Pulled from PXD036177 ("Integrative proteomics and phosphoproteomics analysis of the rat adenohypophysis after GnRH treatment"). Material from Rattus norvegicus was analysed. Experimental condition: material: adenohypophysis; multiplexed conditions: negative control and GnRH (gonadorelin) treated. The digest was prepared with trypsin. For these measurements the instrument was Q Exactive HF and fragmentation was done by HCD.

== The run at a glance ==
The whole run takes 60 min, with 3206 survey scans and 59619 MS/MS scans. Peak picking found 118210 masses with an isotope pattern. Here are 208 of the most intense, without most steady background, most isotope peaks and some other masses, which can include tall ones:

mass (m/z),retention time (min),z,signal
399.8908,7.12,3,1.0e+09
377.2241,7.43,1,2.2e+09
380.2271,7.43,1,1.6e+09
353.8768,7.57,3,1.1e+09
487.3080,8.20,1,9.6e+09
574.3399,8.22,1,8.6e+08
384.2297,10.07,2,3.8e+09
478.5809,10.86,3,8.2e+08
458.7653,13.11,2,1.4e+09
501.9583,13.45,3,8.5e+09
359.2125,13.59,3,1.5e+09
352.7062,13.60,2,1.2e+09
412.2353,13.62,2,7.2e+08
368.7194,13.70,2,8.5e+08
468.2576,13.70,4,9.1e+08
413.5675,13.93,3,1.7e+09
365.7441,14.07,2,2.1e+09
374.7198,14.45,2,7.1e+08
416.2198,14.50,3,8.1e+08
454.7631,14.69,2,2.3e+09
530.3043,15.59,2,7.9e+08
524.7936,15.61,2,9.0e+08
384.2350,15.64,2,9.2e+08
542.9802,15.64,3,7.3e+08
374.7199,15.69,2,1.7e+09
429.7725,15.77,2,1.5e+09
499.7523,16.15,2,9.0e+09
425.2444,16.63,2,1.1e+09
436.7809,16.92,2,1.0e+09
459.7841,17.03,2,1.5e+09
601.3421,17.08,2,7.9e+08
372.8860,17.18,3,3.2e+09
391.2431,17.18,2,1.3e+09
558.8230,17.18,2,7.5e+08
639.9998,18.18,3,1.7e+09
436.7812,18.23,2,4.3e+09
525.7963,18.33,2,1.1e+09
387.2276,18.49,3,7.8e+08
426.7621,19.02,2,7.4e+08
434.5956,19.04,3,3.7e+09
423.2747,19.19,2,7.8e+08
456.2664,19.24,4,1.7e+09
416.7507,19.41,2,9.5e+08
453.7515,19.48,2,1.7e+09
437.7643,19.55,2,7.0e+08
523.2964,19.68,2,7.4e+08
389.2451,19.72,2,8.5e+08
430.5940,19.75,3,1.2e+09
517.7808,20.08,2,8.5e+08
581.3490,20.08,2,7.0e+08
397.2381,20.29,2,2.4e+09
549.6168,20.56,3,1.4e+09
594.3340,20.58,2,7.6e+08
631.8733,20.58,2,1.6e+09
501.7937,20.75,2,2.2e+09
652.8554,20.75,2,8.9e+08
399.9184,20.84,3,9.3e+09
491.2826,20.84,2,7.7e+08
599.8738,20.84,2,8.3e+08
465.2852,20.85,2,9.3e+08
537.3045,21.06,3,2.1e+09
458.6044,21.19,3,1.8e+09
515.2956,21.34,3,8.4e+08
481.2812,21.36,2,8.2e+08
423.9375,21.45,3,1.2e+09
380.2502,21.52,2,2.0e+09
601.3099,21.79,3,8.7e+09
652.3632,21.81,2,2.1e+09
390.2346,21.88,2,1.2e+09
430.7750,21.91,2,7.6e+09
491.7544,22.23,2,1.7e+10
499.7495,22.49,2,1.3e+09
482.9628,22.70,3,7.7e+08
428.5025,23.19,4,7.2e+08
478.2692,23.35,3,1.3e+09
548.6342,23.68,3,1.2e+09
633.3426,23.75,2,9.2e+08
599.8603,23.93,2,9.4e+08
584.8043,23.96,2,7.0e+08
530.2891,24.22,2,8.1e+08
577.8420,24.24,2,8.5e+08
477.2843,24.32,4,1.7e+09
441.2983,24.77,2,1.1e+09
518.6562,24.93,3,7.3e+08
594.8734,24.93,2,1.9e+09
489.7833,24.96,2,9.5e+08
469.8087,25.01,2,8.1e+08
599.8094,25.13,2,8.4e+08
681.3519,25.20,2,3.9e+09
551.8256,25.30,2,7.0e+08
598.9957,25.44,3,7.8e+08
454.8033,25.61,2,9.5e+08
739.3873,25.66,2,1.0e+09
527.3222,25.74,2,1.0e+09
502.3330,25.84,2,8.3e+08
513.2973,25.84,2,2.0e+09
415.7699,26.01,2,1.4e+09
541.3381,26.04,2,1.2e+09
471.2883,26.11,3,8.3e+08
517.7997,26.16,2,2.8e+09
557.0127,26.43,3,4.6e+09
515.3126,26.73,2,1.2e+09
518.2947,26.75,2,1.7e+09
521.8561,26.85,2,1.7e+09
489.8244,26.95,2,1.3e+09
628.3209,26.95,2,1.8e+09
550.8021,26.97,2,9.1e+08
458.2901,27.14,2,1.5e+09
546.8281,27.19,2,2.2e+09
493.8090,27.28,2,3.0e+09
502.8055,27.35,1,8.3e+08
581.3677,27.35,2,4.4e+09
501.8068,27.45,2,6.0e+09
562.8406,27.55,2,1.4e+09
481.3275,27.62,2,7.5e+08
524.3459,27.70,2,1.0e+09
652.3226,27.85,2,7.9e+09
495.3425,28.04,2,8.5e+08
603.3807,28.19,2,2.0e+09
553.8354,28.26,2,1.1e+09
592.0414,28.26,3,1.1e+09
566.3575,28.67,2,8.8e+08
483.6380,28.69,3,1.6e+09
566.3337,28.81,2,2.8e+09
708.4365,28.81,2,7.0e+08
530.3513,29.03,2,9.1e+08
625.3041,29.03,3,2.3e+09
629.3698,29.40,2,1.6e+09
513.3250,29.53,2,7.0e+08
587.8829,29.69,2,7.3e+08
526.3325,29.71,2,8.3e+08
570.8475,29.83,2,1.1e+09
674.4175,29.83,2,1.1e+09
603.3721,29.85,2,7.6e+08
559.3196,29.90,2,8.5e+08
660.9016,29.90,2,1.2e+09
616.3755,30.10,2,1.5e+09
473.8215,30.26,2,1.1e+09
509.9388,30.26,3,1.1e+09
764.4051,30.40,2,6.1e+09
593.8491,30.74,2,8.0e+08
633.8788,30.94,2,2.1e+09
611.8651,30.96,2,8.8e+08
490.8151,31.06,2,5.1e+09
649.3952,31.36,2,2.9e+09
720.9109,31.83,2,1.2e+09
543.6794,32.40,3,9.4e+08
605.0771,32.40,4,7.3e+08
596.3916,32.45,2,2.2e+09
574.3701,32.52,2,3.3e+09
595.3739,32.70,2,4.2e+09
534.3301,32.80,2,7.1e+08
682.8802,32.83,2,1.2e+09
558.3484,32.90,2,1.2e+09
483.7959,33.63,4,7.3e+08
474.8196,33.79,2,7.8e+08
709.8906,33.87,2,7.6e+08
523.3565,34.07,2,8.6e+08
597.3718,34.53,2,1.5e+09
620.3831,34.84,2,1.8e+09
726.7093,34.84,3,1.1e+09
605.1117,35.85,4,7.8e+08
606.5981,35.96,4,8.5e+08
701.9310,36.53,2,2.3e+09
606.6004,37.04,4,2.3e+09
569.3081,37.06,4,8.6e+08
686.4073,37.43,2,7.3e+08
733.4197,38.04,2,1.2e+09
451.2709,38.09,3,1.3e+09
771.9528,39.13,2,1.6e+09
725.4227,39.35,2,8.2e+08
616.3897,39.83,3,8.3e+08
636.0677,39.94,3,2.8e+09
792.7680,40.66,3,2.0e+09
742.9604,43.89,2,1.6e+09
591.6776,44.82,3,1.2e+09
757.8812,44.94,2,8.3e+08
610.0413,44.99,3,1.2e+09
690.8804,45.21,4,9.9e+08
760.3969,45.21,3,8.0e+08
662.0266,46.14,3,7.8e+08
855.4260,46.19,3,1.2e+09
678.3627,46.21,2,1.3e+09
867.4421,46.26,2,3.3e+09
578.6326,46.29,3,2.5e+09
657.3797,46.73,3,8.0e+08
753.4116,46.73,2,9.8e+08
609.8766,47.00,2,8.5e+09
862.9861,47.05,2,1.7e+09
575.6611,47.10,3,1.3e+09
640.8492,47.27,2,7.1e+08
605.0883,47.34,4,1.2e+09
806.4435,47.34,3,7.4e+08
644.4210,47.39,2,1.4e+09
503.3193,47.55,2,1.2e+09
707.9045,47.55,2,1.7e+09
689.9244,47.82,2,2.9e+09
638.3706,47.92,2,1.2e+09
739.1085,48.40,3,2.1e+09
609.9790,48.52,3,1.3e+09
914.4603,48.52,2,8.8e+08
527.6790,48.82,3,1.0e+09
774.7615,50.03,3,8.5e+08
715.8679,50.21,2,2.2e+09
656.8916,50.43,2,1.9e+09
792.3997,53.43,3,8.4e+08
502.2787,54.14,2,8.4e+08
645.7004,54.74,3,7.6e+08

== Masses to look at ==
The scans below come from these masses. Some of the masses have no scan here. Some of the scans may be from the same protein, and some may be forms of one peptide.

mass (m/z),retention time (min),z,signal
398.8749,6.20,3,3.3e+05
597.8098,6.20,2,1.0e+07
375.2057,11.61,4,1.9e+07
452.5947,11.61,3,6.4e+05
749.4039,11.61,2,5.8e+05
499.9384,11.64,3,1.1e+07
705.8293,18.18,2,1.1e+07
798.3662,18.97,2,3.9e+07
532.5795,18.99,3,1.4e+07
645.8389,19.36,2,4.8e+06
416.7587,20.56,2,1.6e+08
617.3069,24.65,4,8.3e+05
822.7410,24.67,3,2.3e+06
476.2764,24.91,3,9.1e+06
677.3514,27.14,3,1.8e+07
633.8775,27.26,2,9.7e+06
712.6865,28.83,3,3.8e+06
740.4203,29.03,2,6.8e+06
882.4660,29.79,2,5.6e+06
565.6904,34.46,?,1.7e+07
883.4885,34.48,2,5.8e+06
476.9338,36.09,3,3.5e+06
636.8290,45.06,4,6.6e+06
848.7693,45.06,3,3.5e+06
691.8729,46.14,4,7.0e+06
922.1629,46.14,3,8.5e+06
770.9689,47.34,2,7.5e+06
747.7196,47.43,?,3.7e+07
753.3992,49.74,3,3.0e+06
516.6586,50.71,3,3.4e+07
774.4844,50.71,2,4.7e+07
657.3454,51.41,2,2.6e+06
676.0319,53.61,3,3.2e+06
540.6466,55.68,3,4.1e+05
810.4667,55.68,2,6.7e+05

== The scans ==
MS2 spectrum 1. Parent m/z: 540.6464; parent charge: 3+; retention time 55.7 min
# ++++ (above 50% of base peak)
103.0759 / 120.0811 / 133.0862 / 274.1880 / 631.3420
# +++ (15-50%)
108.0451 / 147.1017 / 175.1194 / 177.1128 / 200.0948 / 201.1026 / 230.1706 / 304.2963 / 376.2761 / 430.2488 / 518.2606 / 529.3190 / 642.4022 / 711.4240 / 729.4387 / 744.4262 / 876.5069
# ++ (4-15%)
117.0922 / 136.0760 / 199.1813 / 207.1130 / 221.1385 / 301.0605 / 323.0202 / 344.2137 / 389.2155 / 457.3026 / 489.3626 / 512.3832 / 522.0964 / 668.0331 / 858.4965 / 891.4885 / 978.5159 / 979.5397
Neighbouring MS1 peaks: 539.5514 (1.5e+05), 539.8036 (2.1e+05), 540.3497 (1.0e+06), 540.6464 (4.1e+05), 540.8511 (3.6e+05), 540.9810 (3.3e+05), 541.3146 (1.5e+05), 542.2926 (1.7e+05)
Plausible peptides:
1. (tmt)-AEVLSFILEDVR [0.99]
Interpreted peaks: y1 at 175.1194 | y2 at 274.1880 | y3 at 389.2155 | y4 at 518.2606 | y5 at 631.3420 | y6 at 744.4262 | y7 at 891.4885 | y8 at 978.5159 | b2 at 430.2488 | b3 at 529.3190 | b4 at 642.4022 | b5 at 729.4387 | b6 at 876.5069 | b5-H2O at 711.4240 | b6-H2O at 858.4965 | imm. F at 120.0811 | whole tag at 230.1706

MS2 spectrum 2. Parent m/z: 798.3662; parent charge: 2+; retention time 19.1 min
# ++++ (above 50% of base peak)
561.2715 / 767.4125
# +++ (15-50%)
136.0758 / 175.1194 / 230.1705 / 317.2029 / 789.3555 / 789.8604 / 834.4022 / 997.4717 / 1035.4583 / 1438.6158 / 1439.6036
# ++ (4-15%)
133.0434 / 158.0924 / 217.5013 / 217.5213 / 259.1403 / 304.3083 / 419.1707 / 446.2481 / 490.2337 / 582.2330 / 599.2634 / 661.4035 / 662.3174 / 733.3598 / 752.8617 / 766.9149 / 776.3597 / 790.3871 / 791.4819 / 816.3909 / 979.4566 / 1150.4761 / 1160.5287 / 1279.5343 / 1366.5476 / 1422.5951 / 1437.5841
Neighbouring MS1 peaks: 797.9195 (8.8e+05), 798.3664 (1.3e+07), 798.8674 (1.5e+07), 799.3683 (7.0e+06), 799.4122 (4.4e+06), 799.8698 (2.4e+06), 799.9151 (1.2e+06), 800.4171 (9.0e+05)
Plausible peptides:
1. (tmt)-SEDTATYYC(cam)TR [0.99]
Interpreted peaks: y1 at 175.1194 | y4 at 599.2634 | y8 at 1035.4583 | y9 at 1150.4761 | y10 at 1279.5343 | b1 at 317.2029 | b2 at 446.2481 | b3 at 561.2715 | b4 at 662.3174 | b5 at 733.3598 | b6 at 834.4022 | b7 at 997.4717 | b8 at 1160.5287 | y1-NH3 at 158.0924 | y2-NH3 at 259.1403 | y3-NH3 at 419.1707 | y4-NH3 at 582.2330 | b6-H2O at 816.3909 | b7-H2O at 979.4566 | parent-H2O^2 at 789.3555 | parent-NH3^2 at 789.8604 | imm. C(cam) at 133.0434 | imm. Y at 136.0758 | whole tag at 230.1705

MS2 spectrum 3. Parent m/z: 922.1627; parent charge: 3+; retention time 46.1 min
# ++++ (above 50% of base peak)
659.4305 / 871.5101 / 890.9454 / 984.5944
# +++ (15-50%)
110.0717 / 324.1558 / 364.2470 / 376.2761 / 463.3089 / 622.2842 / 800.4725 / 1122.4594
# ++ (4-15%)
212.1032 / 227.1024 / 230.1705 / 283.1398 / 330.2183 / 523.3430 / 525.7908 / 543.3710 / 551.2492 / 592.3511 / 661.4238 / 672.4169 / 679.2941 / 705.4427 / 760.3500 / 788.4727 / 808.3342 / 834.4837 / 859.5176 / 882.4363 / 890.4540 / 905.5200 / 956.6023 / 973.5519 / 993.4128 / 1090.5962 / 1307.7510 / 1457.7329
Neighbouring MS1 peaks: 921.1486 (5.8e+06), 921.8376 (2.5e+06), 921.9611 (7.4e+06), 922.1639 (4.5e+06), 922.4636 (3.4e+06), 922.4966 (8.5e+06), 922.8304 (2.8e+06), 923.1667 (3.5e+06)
Plausible peptides:
1. (tmt)-LSLEQALPPEPEEENAEPVSK(tmt) [0.99]
Interpreted peaks: y1 at 376.2761 | y2 at 463.3089 | y4 at 659.4305 | y4^2 at 330.2183 | y5 at 788.4727 | y6 at 859.5176 | y7 at 973.5519 | y11 at 1457.7329 | y14^2 at 890.9454 | b3 at 543.3710 | b4 at 672.4169 | b5 at 800.4725 | b6 at 871.5101 | b7 at 984.5944 | b10 at 1307.7510 | y14-NH3^2 at 882.4363 | a7 at 956.6023 | internal-PE at 227.1024 | internal-PPE at 324.1558 | internal-PPEPEE at 679.2941 | whole tag at 230.1705

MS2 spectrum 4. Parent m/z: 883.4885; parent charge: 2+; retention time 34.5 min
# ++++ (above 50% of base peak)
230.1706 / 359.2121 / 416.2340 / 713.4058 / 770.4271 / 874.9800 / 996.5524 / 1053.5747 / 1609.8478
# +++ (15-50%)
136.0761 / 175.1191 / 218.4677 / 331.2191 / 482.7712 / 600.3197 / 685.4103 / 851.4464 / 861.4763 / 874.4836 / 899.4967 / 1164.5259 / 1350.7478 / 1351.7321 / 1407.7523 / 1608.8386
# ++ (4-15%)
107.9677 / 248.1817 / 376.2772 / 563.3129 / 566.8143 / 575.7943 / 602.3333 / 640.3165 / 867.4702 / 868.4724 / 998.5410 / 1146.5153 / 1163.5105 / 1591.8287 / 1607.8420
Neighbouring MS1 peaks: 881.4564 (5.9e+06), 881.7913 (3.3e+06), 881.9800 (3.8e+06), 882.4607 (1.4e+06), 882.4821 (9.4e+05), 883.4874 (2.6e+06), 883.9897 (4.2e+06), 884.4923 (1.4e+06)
Plausible peptides:
1. (tmt)-EGPSLGPPPAASTLSR [0.99]
Interpreted peaks: y1 at 175.1191 | y5 at 563.3129 | y9 at 899.4967 | y10 at 996.5524 | y11 at 1053.5747 | y14 at 1350.7478 | y15 at 1407.7523 | b1 at 359.2121 | b2 at 416.2340 | b4 at 600.3197 | b5 at 713.4058 | b6 at 770.4271 | b7 at 867.4702 | b15 at 1591.8287 | a1 at 331.2191 | a5 at 685.4103 | parent-H2O^2 at 874.4836 | parent-NH3^2 at 874.9800 | whole tag at 230.1706 | b7 13C at 868.4724

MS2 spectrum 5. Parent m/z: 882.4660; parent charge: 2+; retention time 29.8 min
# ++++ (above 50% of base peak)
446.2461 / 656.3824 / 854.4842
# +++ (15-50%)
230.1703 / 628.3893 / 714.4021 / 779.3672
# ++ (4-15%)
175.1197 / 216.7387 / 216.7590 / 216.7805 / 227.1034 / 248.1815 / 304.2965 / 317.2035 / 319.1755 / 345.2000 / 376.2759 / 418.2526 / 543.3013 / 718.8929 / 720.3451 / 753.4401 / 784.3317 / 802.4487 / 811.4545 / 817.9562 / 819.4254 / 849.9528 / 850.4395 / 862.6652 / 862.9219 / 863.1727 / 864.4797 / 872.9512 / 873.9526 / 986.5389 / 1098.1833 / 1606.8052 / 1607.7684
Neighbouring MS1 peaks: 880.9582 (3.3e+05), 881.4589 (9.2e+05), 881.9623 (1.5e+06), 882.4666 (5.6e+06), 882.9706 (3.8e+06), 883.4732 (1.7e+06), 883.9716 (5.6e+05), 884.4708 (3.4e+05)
Plausible peptides: unidentified

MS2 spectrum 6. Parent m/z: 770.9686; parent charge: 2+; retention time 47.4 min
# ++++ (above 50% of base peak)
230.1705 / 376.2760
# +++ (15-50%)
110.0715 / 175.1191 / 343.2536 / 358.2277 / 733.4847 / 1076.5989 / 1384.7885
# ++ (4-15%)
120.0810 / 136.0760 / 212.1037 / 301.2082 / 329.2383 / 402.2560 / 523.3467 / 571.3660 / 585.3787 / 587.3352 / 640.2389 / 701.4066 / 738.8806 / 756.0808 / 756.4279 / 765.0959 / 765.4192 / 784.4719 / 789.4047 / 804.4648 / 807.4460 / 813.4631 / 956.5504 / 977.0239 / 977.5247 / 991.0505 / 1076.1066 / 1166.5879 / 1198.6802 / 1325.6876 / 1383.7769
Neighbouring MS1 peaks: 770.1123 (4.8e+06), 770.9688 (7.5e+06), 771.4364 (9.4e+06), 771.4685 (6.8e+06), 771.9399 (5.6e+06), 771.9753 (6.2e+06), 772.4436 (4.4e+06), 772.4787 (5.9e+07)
Plausible peptides:
1. (tmt)-LLEAQILEVQR [0.90]
Interpreted peaks: y1 at 175.1191 | y8 at 956.5504 | y10 at 1198.6802 | b1 at 343.2536 | b3 at 585.3787 | b5 at 784.4719 | whole tag at 230.1705

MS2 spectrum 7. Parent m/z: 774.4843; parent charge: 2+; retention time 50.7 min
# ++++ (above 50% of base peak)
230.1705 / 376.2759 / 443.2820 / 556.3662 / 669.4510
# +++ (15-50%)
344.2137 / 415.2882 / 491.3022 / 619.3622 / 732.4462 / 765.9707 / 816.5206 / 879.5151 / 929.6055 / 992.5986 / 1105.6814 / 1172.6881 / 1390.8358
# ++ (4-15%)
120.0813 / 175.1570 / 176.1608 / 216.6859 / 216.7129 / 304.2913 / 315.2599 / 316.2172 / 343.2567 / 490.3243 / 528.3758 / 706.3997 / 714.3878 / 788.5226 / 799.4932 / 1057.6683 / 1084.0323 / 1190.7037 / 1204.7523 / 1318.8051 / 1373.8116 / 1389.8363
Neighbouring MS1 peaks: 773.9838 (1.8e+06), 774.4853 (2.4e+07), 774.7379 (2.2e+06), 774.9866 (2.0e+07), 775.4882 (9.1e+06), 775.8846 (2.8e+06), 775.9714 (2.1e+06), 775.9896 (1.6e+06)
Plausible peptides:
1. (tmt)-NVLLFLQDK(tmt) [0.99]
Interpreted peaks: y1 at 376.2759 | y2 at 491.3022 | y3 at 619.3622 | y4 at 732.4462 | y5 at 879.5151 | y6 at 992.5986 | y7 at 1105.6814 | y8 at 1204.7523 | b1 at 344.2137 | b2 at 443.2820 | b3 at 556.3662 | b4 at 669.4510 | b5 at 816.5206 | b6 at 929.6055 | b7 at 1057.6683 | b8 at 1172.6881 | b5-NH3 at 799.4932 | a1 at 316.2172 | a2 at 415.2882 | a3 at 528.3758 | a5 at 788.5226 | parent-NH3^2 at 765.9707 | imm. F at 120.0813 | whole tag at 230.1705

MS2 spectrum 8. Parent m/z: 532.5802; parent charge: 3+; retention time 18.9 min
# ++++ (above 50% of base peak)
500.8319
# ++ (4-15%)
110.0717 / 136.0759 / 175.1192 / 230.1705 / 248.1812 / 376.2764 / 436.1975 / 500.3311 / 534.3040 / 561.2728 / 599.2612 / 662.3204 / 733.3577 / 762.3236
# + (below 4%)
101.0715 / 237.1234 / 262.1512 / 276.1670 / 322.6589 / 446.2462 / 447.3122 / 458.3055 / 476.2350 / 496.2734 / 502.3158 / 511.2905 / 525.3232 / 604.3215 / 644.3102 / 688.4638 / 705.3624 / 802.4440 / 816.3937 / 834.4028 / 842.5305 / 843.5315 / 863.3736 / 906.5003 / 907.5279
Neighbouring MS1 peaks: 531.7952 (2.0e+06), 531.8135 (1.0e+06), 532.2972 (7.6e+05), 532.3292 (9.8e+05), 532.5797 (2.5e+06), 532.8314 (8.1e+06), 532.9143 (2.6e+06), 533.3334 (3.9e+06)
Same neutral mass as scan 2, at another charge and at about the same time. The peaks in common include that scan's b2, b3, b4, b5, b6, y1 and y4.
Plausible peptides:
1. (tmt)-SEDTATYYC(cam)TR [0.99]
Interpreted peaks: y1 at 175.1192 | y2 at 276.1670 | y3 at 436.1975 | y4 at 599.2612 | y5 at 762.3236 | y6 at 863.3736 | b2 at 446.2462 | b3 at 561.2728 | b4 at 662.3204 | b5 at 733.3577 | b6 at 834.4028 | b4-H2O at 644.3102 | b6-H2O at 816.3937 | a5 at 705.3624 | imm. Y at 136.0759 | whole tag at 230.1705

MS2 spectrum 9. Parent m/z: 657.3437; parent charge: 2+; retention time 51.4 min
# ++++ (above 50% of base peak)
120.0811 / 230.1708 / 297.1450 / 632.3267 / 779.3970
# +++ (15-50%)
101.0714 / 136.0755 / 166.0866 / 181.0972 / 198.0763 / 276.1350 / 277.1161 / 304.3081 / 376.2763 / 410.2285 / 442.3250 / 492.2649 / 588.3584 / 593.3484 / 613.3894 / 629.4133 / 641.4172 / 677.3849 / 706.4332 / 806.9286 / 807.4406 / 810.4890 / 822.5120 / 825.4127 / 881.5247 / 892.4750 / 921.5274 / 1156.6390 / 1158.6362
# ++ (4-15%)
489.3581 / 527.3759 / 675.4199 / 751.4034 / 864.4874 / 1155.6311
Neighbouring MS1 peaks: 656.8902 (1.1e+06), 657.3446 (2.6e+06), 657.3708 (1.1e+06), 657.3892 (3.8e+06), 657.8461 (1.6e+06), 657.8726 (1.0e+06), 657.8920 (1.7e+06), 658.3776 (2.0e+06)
Plausible peptides:
1. (tmt)-MAAEFIQQF [0.98]
Interpreted peaks: y1 at 166.0866 | b4 at 632.3267 | b5 at 779.3970 | b6 at 892.4750 | y2-H2O at 276.1350 | y2-NH3 at 277.1161 | a5 at 751.4034 | a6 at 864.4874 | imm. Q at 101.0714 | imm. F at 120.0811 | whole tag at 230.1708

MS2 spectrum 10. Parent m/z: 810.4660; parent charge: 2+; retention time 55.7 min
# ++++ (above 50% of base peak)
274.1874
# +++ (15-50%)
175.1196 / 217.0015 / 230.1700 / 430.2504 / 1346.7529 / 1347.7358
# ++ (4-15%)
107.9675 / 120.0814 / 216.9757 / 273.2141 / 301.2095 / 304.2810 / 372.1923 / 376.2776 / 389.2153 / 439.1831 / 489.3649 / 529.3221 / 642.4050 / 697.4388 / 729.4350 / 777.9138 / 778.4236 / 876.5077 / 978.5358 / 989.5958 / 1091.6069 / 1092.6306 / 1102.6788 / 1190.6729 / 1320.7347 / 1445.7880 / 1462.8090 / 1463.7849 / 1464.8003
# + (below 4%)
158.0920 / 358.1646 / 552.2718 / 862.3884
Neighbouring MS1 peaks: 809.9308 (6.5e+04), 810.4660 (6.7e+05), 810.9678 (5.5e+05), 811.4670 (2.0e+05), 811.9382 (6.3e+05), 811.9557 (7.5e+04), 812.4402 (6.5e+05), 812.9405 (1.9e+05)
The same neutral mass as scan 1, in a different charge state and at about the same time. Shared peaks include scan 1's b3, b4, b5, b6, y1, y2, y3 and y8.
Plausible peptides:
1. (tmt)-AEVLSFILEDVR [0.99]
Interpreted peaks: y1 at 175.1196 | y2 at 274.1874 | y3 at 389.2153 | y8 at 978.5358 | y9 at 1091.6069 | y10 at 1190.6729 | b1 at 301.2095 | b2 at 430.2504 | b3 at 529.3221 | b4 at 642.4050 | b5 at 729.4350 | b6 at 876.5077 | b7 at 989.5958 | b8 at 1102.6788 | b10 at 1346.7529 | b11 at 1445.7880 | y1-NH3 at 158.0920 | y3-NH3 at 372.1923 | a1 at 273.2141 | internal-LED at 358.1646 | imm. F at 120.0814 | whole tag at 230.1700

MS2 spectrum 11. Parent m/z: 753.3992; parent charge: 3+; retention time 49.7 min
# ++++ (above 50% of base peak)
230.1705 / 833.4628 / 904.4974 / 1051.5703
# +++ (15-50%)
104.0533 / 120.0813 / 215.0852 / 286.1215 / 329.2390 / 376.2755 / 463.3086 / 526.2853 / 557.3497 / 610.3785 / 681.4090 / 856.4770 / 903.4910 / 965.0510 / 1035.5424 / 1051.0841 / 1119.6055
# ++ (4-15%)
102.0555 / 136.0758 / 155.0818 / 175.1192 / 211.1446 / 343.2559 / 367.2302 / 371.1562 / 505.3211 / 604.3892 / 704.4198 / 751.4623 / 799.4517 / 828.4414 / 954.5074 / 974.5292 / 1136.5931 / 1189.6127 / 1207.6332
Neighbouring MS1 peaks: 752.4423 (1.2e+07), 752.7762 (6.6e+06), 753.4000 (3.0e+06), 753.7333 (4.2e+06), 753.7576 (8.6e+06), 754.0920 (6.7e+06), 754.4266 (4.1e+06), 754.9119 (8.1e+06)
Plausible peptides:
1. (tmt)-LVDFEAMTAPGSEAFSK(tmt) [0.99]
Interpreted peaks: y1 at 376.2755 | y2 at 463.3086 | y3 at 610.3785 | y4 at 681.4090 | y7 at 954.5074 | y8 at 1051.5703 | y8^2 at 526.2853 | b1 at 343.2559 | b3 at 557.3497 | b4 at 704.4198 | b5 at 833.4628 | b6 at 904.4974 | b7 at 1035.5424 | b8 at 1136.5931 | b9 at 1207.6332 | b9-H2O at 1189.6127 | internal-PG at 155.0818 | internal-PGSE at 371.1562 | imm. E at 102.0555 | imm. M at 104.0533 | imm. F at 120.0813 | whole tag at 230.1705

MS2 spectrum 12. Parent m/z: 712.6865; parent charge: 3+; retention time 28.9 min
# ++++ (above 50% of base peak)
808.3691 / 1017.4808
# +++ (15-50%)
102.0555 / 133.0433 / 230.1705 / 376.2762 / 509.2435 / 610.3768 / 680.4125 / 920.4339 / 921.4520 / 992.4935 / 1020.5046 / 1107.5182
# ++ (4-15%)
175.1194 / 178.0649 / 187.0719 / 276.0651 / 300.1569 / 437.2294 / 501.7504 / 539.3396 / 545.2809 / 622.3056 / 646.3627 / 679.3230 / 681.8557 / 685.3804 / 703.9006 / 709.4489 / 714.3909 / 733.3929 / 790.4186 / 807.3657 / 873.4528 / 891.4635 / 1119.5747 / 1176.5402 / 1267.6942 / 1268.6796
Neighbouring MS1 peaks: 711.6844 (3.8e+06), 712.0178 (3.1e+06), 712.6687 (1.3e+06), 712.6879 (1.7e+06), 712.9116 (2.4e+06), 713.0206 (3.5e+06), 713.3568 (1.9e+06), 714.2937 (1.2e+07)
Plausible peptides:
1. (tmt)-ELSSSGTEVPGC(cam)QEGLTR [0.90]
Interpreted peaks: y1 at 175.1194 | y8 at 920.4339 | y9 at 1017.4808 | y9^2 at 509.2435 | b4 at 646.3627 | b5 at 733.3929 | b6 at 790.4186 | b7 at 891.4635 | b8 at 1020.5046 | b9 at 1119.5747 | b7-H2O at 873.4528 | internal-EGL at 300.1569 | imm. E at 102.0555 | imm. C(cam) at 133.0433 | whole tag at 230.1705

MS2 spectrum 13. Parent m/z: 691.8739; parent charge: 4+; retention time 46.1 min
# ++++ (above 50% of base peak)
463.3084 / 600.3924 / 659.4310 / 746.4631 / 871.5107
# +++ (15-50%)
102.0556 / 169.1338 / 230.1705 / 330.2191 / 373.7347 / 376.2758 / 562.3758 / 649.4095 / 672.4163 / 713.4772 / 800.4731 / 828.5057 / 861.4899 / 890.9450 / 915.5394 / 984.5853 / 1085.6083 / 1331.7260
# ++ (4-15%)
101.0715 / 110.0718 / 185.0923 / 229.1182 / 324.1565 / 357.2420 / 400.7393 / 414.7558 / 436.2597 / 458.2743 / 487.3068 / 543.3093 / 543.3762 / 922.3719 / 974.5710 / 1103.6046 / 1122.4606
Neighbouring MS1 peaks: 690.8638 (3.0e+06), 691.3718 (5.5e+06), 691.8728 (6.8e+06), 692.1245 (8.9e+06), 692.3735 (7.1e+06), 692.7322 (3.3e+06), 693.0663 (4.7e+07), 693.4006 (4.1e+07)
Same neutral mass as scan 3, at another charge and at about the same time. Recurring here: that scan's b5, b6, b7, y1, y2, y4, y4^2 and y14^2.
Plausible peptides:
1. (tmt)-LSLEQALPPEPEEENAEPVSK(tmt) [0.90]
Interpreted peaks: y1 at 376.2758 | y2 at 463.3084 | y3 at 562.3758 | y4 at 659.4310 | y4^2 at 330.2191 | y14^2 at 890.9450 | b3 at 543.3762 | b4 at 672.4163 | b5 at 800.4731 | b6 at 871.5107 | b7 at 984.5853 | internal-PPE at 324.1565 | imm. Q at 101.0715 | imm. E at 102.0556 | whole tag at 230.1705

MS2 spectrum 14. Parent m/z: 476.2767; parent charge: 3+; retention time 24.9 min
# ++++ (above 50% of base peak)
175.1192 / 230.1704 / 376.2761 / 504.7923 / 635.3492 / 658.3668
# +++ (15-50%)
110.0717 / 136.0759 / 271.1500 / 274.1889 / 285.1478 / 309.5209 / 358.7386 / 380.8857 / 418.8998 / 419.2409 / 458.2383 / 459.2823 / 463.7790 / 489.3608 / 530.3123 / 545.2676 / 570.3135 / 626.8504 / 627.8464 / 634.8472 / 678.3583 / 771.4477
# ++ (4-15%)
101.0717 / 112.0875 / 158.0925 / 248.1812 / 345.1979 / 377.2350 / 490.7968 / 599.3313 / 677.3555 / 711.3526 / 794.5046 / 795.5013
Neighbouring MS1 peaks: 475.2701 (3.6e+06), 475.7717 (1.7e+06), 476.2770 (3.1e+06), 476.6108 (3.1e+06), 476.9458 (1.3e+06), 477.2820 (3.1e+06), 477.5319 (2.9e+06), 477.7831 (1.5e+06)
Plausible peptides:
1. (tmt)-K(tmt)EYEMLR [0.95]
Interpreted peaks: y1 at 175.1192 | y3 at 419.2409 | y5 at 711.3526 | b2^2 at 358.7386 | b4^2 at 504.7923 | b5^2 at 570.3135 | b6^2 at 626.8504 | y1-NH3 at 158.0925 | imm. R-NH3 at 112.0875 | imm. Y at 136.0759 | whole tag at 230.1704

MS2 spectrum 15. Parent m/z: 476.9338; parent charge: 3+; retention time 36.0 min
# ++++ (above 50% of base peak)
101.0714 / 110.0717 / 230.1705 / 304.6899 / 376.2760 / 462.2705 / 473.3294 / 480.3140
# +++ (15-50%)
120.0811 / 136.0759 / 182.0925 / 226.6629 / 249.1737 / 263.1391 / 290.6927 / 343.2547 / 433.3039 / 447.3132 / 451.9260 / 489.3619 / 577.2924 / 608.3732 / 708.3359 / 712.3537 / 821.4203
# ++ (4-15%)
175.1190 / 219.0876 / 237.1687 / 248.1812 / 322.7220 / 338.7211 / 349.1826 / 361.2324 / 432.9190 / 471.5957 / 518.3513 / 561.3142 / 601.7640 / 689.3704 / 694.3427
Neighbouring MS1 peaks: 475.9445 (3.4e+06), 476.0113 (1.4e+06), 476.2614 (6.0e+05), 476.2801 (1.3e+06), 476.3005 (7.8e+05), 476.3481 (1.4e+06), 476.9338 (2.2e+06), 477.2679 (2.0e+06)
Plausible peptides:
1. (tmt)-LHQLMDLSSR [0.99]
Interpreted peaks: y1 at 175.1190 | y3 at 349.1826 | y4 at 462.2705 | y5 at 577.2924 | y6 at 708.3359 | y7 at 821.4203 | b1 at 343.2547 | b2 at 480.3140 | b3 at 608.3732 | b3^2 at 304.6899 | b4^2 at 361.2324 | imm. Q at 101.0714 | imm. H at 110.0717 | whole tag at 230.1705

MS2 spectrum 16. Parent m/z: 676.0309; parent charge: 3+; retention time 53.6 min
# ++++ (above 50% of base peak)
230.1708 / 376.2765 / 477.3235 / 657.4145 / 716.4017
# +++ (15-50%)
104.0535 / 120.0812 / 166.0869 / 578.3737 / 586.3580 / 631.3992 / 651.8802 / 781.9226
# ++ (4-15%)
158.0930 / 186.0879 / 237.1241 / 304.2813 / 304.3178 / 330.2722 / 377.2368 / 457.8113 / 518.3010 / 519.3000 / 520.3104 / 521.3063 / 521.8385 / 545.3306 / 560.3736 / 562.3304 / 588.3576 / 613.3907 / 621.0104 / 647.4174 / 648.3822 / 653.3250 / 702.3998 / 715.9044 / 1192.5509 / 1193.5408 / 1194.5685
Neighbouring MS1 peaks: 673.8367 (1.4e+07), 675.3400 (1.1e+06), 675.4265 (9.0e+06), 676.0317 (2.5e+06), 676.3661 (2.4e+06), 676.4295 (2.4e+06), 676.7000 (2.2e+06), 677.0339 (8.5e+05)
Plausible peptides:
1. (tmt)-K(tmt)DVLQEMEMLNAF [0.99]
Interpreted peaks: y1 at 166.0869 | y2 at 237.1241 | b4^2 at 457.8113 | b5^2 at 521.8385 | b6^2 at 586.3580 | b7^2 at 651.8802 | b8^2 at 716.4017 | b9^2 at 781.9226 | imm. M at 104.0535 | imm. F at 120.0812 | whole tag at 230.1708

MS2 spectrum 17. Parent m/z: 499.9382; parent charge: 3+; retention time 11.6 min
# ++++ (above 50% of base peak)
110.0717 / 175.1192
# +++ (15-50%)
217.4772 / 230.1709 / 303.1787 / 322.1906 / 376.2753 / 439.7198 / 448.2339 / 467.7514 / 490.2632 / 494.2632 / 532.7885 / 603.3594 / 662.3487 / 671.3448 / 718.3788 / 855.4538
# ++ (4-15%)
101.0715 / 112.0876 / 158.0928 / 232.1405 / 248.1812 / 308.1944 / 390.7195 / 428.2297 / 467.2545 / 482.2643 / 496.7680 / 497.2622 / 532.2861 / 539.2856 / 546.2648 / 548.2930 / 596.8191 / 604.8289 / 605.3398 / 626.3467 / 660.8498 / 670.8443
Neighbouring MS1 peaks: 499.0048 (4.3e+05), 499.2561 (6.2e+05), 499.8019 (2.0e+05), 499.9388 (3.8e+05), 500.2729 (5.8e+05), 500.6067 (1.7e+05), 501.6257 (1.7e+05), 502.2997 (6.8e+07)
Plausible peptides:
1. (tmt)-RQEHDISLDR [0.99]
Interpreted peaks: y1 at 175.1192 | y4 at 490.2632 | y6 at 718.3788 | b3^2 at 322.1906 | b4^2 at 390.7195 | b5^2 at 448.2339 | b7^2 at 548.2930 | b8^2 at 604.8289 | b9^2 at 662.3487 | y1-NH3 at 158.0928 | b3-NH3 at 626.3467 | b5-NH3^2 at 439.7198 | b7-H2O^2 at 539.2856 | parent-NH3^3 at 494.2632 | imm. Q at 101.0715 | imm. H at 110.0717 | imm. R-NH3 at 112.0876 | whole tag at 230.1709

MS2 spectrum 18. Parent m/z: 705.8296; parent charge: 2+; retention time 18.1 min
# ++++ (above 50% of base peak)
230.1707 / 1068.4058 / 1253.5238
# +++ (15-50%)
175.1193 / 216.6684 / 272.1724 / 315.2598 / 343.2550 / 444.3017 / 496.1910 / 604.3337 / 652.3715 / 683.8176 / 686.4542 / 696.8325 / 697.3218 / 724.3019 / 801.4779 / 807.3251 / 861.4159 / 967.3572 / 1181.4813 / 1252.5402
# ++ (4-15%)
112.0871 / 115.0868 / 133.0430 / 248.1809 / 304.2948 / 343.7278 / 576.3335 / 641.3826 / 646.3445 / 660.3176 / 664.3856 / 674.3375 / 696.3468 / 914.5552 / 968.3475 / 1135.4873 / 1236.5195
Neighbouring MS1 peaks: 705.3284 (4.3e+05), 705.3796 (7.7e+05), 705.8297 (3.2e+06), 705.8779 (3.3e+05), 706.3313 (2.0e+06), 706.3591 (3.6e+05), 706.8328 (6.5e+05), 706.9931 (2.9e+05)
Plausible peptides:
1. (tmt)-LTC(cam)PC(cam)C(cam)NTR [0.99]
Interpreted peaks: y1 at 175.1193 | y6 at 807.3251 | y7 at 967.3572 | y8 at 1068.4058 | b1 at 343.2550 | b2 at 444.3017 | b3 at 604.3337 | b5 at 861.4159 | b7 at 1135.4873 | a1 at 315.2598 | a3 at 576.3335 | parent-NH3^2 at 697.3218 | imm. R-NH3 at 112.0871 | imm. C(cam) at 133.0430 | whole tag at 230.1707

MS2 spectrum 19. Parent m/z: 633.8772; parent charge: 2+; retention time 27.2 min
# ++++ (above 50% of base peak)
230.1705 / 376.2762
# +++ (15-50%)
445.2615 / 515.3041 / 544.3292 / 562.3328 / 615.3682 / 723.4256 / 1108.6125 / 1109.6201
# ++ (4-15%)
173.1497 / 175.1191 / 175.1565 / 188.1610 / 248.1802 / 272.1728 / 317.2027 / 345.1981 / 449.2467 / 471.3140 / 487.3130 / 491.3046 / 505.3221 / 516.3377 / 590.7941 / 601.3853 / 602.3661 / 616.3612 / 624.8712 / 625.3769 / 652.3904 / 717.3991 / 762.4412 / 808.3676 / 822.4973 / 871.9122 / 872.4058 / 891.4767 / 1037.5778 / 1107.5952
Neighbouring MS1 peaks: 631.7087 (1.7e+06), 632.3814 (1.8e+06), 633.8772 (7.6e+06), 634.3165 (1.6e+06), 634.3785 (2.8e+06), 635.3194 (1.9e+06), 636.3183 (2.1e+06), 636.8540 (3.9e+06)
Plausible peptides:
1. (tmt)-SQVAFEK(tmt) [0.99]
Interpreted peaks: y1 at 376.2762 | y2 at 505.3221 | y3 at 652.3904 | y4 at 723.4256 | y5 at 822.4973 | b1 at 317.2027 | b2 at 445.2615 | b3 at 544.3292 | b4 at 615.3682 | b5 at 762.4412 | b6 at 891.4767 | y2-H2O at 487.3130 | a3 at 516.3377 | parent-H2O^2 at 624.8712 | whole tag at 230.1705 | parent-H2O^2 13C at 625.3769

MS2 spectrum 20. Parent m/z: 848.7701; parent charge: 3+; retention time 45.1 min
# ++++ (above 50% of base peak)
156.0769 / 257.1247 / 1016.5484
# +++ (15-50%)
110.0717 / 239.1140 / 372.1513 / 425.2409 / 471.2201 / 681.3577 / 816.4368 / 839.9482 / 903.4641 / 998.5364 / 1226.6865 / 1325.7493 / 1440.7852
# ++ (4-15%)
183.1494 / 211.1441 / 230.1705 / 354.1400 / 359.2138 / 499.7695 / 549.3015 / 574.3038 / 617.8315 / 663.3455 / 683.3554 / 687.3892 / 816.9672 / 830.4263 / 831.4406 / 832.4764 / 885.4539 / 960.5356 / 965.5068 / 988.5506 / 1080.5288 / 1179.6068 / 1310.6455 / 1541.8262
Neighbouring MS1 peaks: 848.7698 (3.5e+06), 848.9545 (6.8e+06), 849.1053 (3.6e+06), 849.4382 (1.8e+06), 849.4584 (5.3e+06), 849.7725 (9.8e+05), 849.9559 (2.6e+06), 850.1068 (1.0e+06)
Plausible peptides:
1. (tmt)-FVLQDGAHHMVDSNEISFIR [0.90]
Interpreted peaks: y8 at 965.5068 | y9 at 1080.5288 | y10 at 1179.6068 | y11 at 1310.6455 | b5 at 832.4764 | b7 at 960.5356 | b8^2 at 549.3015 | b9^2 at 617.8315 | b10^2 at 683.3554 | imm. H at 110.0717 | whole tag at 230.1705

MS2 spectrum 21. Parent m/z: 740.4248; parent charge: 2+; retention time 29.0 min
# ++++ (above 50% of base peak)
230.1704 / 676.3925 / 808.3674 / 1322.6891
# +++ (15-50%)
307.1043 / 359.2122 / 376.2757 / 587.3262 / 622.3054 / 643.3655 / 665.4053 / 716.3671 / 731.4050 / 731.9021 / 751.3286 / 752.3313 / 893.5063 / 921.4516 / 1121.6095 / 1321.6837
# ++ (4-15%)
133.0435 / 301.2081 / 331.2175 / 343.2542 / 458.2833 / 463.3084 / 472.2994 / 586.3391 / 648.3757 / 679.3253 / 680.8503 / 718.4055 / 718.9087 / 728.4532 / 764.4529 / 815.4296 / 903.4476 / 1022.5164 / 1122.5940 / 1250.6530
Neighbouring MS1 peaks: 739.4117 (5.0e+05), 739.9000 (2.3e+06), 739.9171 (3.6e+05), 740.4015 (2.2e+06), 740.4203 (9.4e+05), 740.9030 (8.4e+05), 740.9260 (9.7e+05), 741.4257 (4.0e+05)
Plausible peptides:
1. (tmt)-ELDEVTSTK(tmt) [0.90]
Interpreted peaks: y1 at 376.2757 | y4 at 665.4053 | y6 at 893.5063 | y8 at 1121.6095 | b1 at 359.2122 | b2 at 472.2994 | b3 at 587.3262 | b4 at 716.3671 | b5 at 815.4296 | y4-NH3 at 648.3757 | a1 at 331.2175 | parent-H2O^2 at 731.4050 | parent-NH3^2 at 731.9021 | whole tag at 230.1704

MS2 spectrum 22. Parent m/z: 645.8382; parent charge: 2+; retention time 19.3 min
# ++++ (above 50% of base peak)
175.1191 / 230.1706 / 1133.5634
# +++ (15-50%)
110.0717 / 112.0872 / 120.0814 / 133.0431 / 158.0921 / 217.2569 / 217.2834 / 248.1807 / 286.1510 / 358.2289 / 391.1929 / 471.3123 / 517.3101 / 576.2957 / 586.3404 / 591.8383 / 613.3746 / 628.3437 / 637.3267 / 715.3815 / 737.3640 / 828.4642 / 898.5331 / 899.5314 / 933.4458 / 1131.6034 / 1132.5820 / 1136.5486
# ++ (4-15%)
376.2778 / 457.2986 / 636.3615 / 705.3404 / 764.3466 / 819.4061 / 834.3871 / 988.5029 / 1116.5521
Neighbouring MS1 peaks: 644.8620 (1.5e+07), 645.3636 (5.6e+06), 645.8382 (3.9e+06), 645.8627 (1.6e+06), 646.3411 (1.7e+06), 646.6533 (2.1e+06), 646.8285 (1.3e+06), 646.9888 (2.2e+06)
Plausible peptides:
1. (tmt)-QVEELC(cam)QR [0.99]
Interpreted peaks: y1 at 175.1191 | y4 at 576.2957 | y5 at 705.3404 | y6 at 834.3871 | y7 at 933.4458 | b1 at 358.2289 | b2 at 457.2986 | b3 at 586.3404 | b4 at 715.3815 | b5 at 828.4642 | b6 at 988.5029 | b7 at 1116.5521 | y1-NH3 at 158.0921 | y2-NH3 at 286.1510 | parent-NH3^2 at 637.3267 | imm. R-NH3 at 112.0872 | imm. C(cam) at 133.0431 | whole tag at 230.1706

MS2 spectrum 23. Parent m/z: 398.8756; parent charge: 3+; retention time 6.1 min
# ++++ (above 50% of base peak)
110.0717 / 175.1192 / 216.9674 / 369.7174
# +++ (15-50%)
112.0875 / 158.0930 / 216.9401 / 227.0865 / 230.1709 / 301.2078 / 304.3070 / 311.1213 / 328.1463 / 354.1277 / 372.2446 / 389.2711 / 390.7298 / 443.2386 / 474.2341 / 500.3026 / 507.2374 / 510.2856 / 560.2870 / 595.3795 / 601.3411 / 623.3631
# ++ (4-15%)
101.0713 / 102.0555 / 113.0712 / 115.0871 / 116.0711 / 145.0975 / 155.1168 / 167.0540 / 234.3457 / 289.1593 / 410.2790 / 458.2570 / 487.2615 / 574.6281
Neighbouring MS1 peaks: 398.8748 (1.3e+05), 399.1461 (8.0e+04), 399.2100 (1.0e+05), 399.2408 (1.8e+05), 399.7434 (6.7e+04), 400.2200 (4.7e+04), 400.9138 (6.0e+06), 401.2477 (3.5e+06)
Plausible peptides:
1. (tmt)-AAQSTAM(ox)NR [0.99]
Interpreted peaks: y1 at 175.1192 | y2 at 289.1593 | y4 at 507.2374 | b1 at 301.2078 | b2 at 372.2446 | b3 at 500.3026 | y1-NH3 at 158.0930 | y4-CH4SO at 443.2386 | imm. Q at 101.0713 | imm. R-NH3 at 112.0875 | whole tag at 230.1709

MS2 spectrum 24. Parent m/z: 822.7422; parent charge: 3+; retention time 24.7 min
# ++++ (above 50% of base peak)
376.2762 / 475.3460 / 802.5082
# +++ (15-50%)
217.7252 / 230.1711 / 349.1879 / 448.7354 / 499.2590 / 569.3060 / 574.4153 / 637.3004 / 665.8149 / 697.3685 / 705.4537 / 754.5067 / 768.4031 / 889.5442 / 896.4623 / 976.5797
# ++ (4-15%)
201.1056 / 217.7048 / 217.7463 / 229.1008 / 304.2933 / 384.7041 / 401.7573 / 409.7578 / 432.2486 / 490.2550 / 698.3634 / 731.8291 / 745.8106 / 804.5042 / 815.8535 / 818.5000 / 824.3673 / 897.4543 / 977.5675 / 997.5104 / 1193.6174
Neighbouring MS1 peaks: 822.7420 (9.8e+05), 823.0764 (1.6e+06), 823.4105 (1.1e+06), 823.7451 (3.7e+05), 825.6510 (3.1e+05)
Plausible peptides:
1. (tmt)-AMHQAQTM(ox)EGC(cam)SSPMVVK(tmt) [0.99]
Interpreted peaks: y1 at 376.2762 | y2 at 475.3460 | y3 at 574.4153 | y4 at 705.4537 | y5 at 802.5082 | y5^2 at 401.7573 | y6 at 889.5442 | y7 at 976.5797 | y9 at 1193.6174 | b2 at 432.2486 | b3 at 569.3060 | b4 at 697.3685 | b4^2 at 349.1879 | b5 at 768.4031 | b5^2 at 384.7041 | b6 at 896.4623 | b6^2 at 448.7354 | b7 at 997.5104 | b7^2 at 499.2590 | b9^2 at 637.3004 | b10^2 at 665.8149 | b7-H2O^2 at 490.2550 | internal-PM-CO at 201.1056 | internal-PM at 229.1008 | whole tag at 230.1711

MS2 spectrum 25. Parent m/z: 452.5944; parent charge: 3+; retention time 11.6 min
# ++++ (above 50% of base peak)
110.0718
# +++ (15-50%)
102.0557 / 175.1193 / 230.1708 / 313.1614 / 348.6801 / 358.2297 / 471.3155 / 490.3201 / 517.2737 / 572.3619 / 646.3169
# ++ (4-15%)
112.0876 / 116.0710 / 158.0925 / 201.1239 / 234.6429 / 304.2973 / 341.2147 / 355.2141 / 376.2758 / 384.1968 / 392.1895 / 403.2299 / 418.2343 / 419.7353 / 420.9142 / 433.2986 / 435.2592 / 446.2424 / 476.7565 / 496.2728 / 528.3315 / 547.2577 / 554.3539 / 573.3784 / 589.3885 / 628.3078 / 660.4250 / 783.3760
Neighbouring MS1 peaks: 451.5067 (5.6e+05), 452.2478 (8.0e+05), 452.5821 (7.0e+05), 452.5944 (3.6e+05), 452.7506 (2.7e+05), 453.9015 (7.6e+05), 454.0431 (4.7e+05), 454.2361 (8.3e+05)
Plausible peptides:
1. (tmt)-EHEAAVNK(tmt) [0.99]
Interpreted peaks: y1 at 376.2758 | y2 at 490.3201 | y3 at 589.3885 | y4 at 660.4250 | b2 at 496.2728 | b3^2 at 313.1614 | b4^2 at 348.6801 | b5^2 at 384.1968 | y3-NH3 at 572.3619 | imm. E at 102.0557 | imm. H at 110.0718 | whole tag at 230.1708

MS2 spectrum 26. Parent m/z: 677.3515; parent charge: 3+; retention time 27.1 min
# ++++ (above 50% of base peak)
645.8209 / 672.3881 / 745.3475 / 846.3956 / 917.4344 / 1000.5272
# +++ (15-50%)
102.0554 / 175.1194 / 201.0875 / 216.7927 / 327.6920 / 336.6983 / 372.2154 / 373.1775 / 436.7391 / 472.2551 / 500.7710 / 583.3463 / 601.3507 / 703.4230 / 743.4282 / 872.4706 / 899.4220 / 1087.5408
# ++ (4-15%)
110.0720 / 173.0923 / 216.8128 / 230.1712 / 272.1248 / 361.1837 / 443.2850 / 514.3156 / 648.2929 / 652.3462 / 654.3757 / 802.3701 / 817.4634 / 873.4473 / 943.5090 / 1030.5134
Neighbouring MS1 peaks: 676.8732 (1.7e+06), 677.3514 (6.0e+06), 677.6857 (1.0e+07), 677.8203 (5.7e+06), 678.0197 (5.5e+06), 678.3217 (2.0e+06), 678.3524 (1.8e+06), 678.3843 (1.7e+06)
Plausible peptides:
1. (tmt)-AAAASAAEAGIATPGTEGER [0.99]
Interpreted peaks: y1 at 175.1194 | y3 at 361.1837 | y6 at 648.2929 | y7 at 745.3475 | y7^2 at 373.1775 | y8 at 846.3956 | y9 at 917.4344 | y10 at 1030.5134 | y11 at 1087.5408 | b3 at 443.2850 | b4 at 514.3156 | b5 at 601.3507 | b6 at 672.3881 | b7 at 743.4282 | b8 at 872.4706 | b9 at 943.5090 | b10 at 1000.5272 | y9-H2O at 899.4220 | b5-H2O at 583.3463 | b6-H2O at 654.3757 | internal-AT at 173.0923 | internal-AE at 201.0875 | internal-AAE at 272.1248 | imm. E at 102.0554 | whole tag at 230.1712

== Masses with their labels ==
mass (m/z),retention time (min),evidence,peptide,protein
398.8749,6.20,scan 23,(tmt)-AAQSTAM(ox)NR,Nsf
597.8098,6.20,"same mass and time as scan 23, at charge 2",(tmt)-AAQSTAM(ox)NR,Nsf
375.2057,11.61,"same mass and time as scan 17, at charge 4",(tmt)-RQEHDISLDR,Sympk
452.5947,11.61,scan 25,(tmt)-EHEAAVNK(tmt),Gcc2
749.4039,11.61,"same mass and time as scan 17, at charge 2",(tmt)-RQEHDISLDR,Sympk
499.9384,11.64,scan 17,(tmt)-RQEHDISLDR,Sympk
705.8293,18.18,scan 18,(tmt)-LTC(cam)PC(cam)C(cam)NTR,Rnf40
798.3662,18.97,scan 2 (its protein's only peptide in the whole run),(tmt)-SEDTATYYC(cam)TR,Ig-like domain-containing protein (A0ABK0LH71) (rests on one peptide)
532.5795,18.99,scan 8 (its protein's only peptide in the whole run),(tmt)-SEDTATYYC(cam)TR,Ig-like domain-containing protein (A0ABK0LH71) (rests on one peptide)
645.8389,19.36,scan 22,(tmt)-QVEELC(cam)QR,Rnf40
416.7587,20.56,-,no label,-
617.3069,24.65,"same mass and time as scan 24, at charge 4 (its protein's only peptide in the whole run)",(tmt)-AMHQAQTM(ox)EGC(cam)SSPMVVK(tmt),Celf1 (rests on one peptide)
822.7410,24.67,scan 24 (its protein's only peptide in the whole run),(tmt)-AMHQAQTM(ox)EGC(cam)SSPMVVK(tmt),Celf1 (rests on one peptide)
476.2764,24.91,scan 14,(tmt)-K(tmt)EYEMLR,Rnf40
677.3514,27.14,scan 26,(tmt)-AAAASAAEAGIATPGTEGER,Psmd4
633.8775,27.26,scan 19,(tmt)-SQVAFEK(tmt),Nsf
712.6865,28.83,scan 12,(tmt)-ELSSSGTEVPGC(cam)QEGLTR,Rnf40
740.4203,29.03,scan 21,(tmt)-ELDEVTSTK(tmt),Gcc2
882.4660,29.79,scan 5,no label,-
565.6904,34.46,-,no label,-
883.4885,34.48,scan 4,(tmt)-EGPSLGPPPAASTLSR,Rnf40
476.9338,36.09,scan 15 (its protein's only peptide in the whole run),(tmt)-LHQLMDLSSR,Hspa12b (rests on one peptide)
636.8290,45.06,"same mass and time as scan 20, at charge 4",(tmt)-FVLQDGAHHMVDSNEISFIR,Gfm1
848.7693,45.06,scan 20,(tmt)-FVLQDGAHHMVDSNEISFIR,Gfm1
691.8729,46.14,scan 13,(tmt)-LSLEQALPPEPEEENAEPVSK(tmt),Faf1
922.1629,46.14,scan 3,(tmt)-LSLEQALPPEPEEENAEPVSK(tmt),Faf1
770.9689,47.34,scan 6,(tmt)-LLEAQILEVQR,Gcc2
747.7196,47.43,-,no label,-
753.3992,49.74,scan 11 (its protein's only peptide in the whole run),(tmt)-LVDFEAMTAPGSEAFSK(tmt),Ttc13 (rests on one peptide)
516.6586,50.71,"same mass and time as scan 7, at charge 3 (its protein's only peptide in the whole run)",(tmt)-NVLLFLQDK(tmt),Atp6ap1 (rests on one peptide)
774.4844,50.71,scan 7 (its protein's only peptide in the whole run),(tmt)-NVLLFLQDK(tmt),Atp6ap1 (rests on one peptide)
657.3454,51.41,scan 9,(tmt)-MAAEFIQQF,Nsf
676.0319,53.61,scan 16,(tmt)-K(tmt)DVLQEMEMLNAF,Nsf
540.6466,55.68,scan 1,(tmt)-AEVLSFILEDVR,Sympk
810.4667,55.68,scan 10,(tmt)-AEVLSFILEDVR,Sympk

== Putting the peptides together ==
- Scans 1, 10 and 17: 2 peptides of Symplekin scaffold protein (Sympk, A0A0G2K1E5). These scans cover residues 324-333 and 720-731 of its 1398 residues.
- Scans 4, 12, 14, 18 and 22: 5 peptides of E3 ubiquitin-protein ligase BRE1B (Rnf40, Q8CJB9). These scans cover residues 117-134, 206-213, 458-464, 619-634 and 947-955 of its 1002 residues.
- Scans 6, 21 and 25: 3 peptides of GRIP and coiled-coil domain-containing protein 2 (Gcc2, D3ZZL9). These scans cover residues 264-271, 836-844 and 1075-1085 of its 1679 residues.
- Scans 9, 16, 19 and 23: 4 peptides of Vesicle-fusing ATPase (Nsf, Q9QUL6). These scans cover residues 117-125, 181-187, 447-455 and 649-661 of its 744 residues.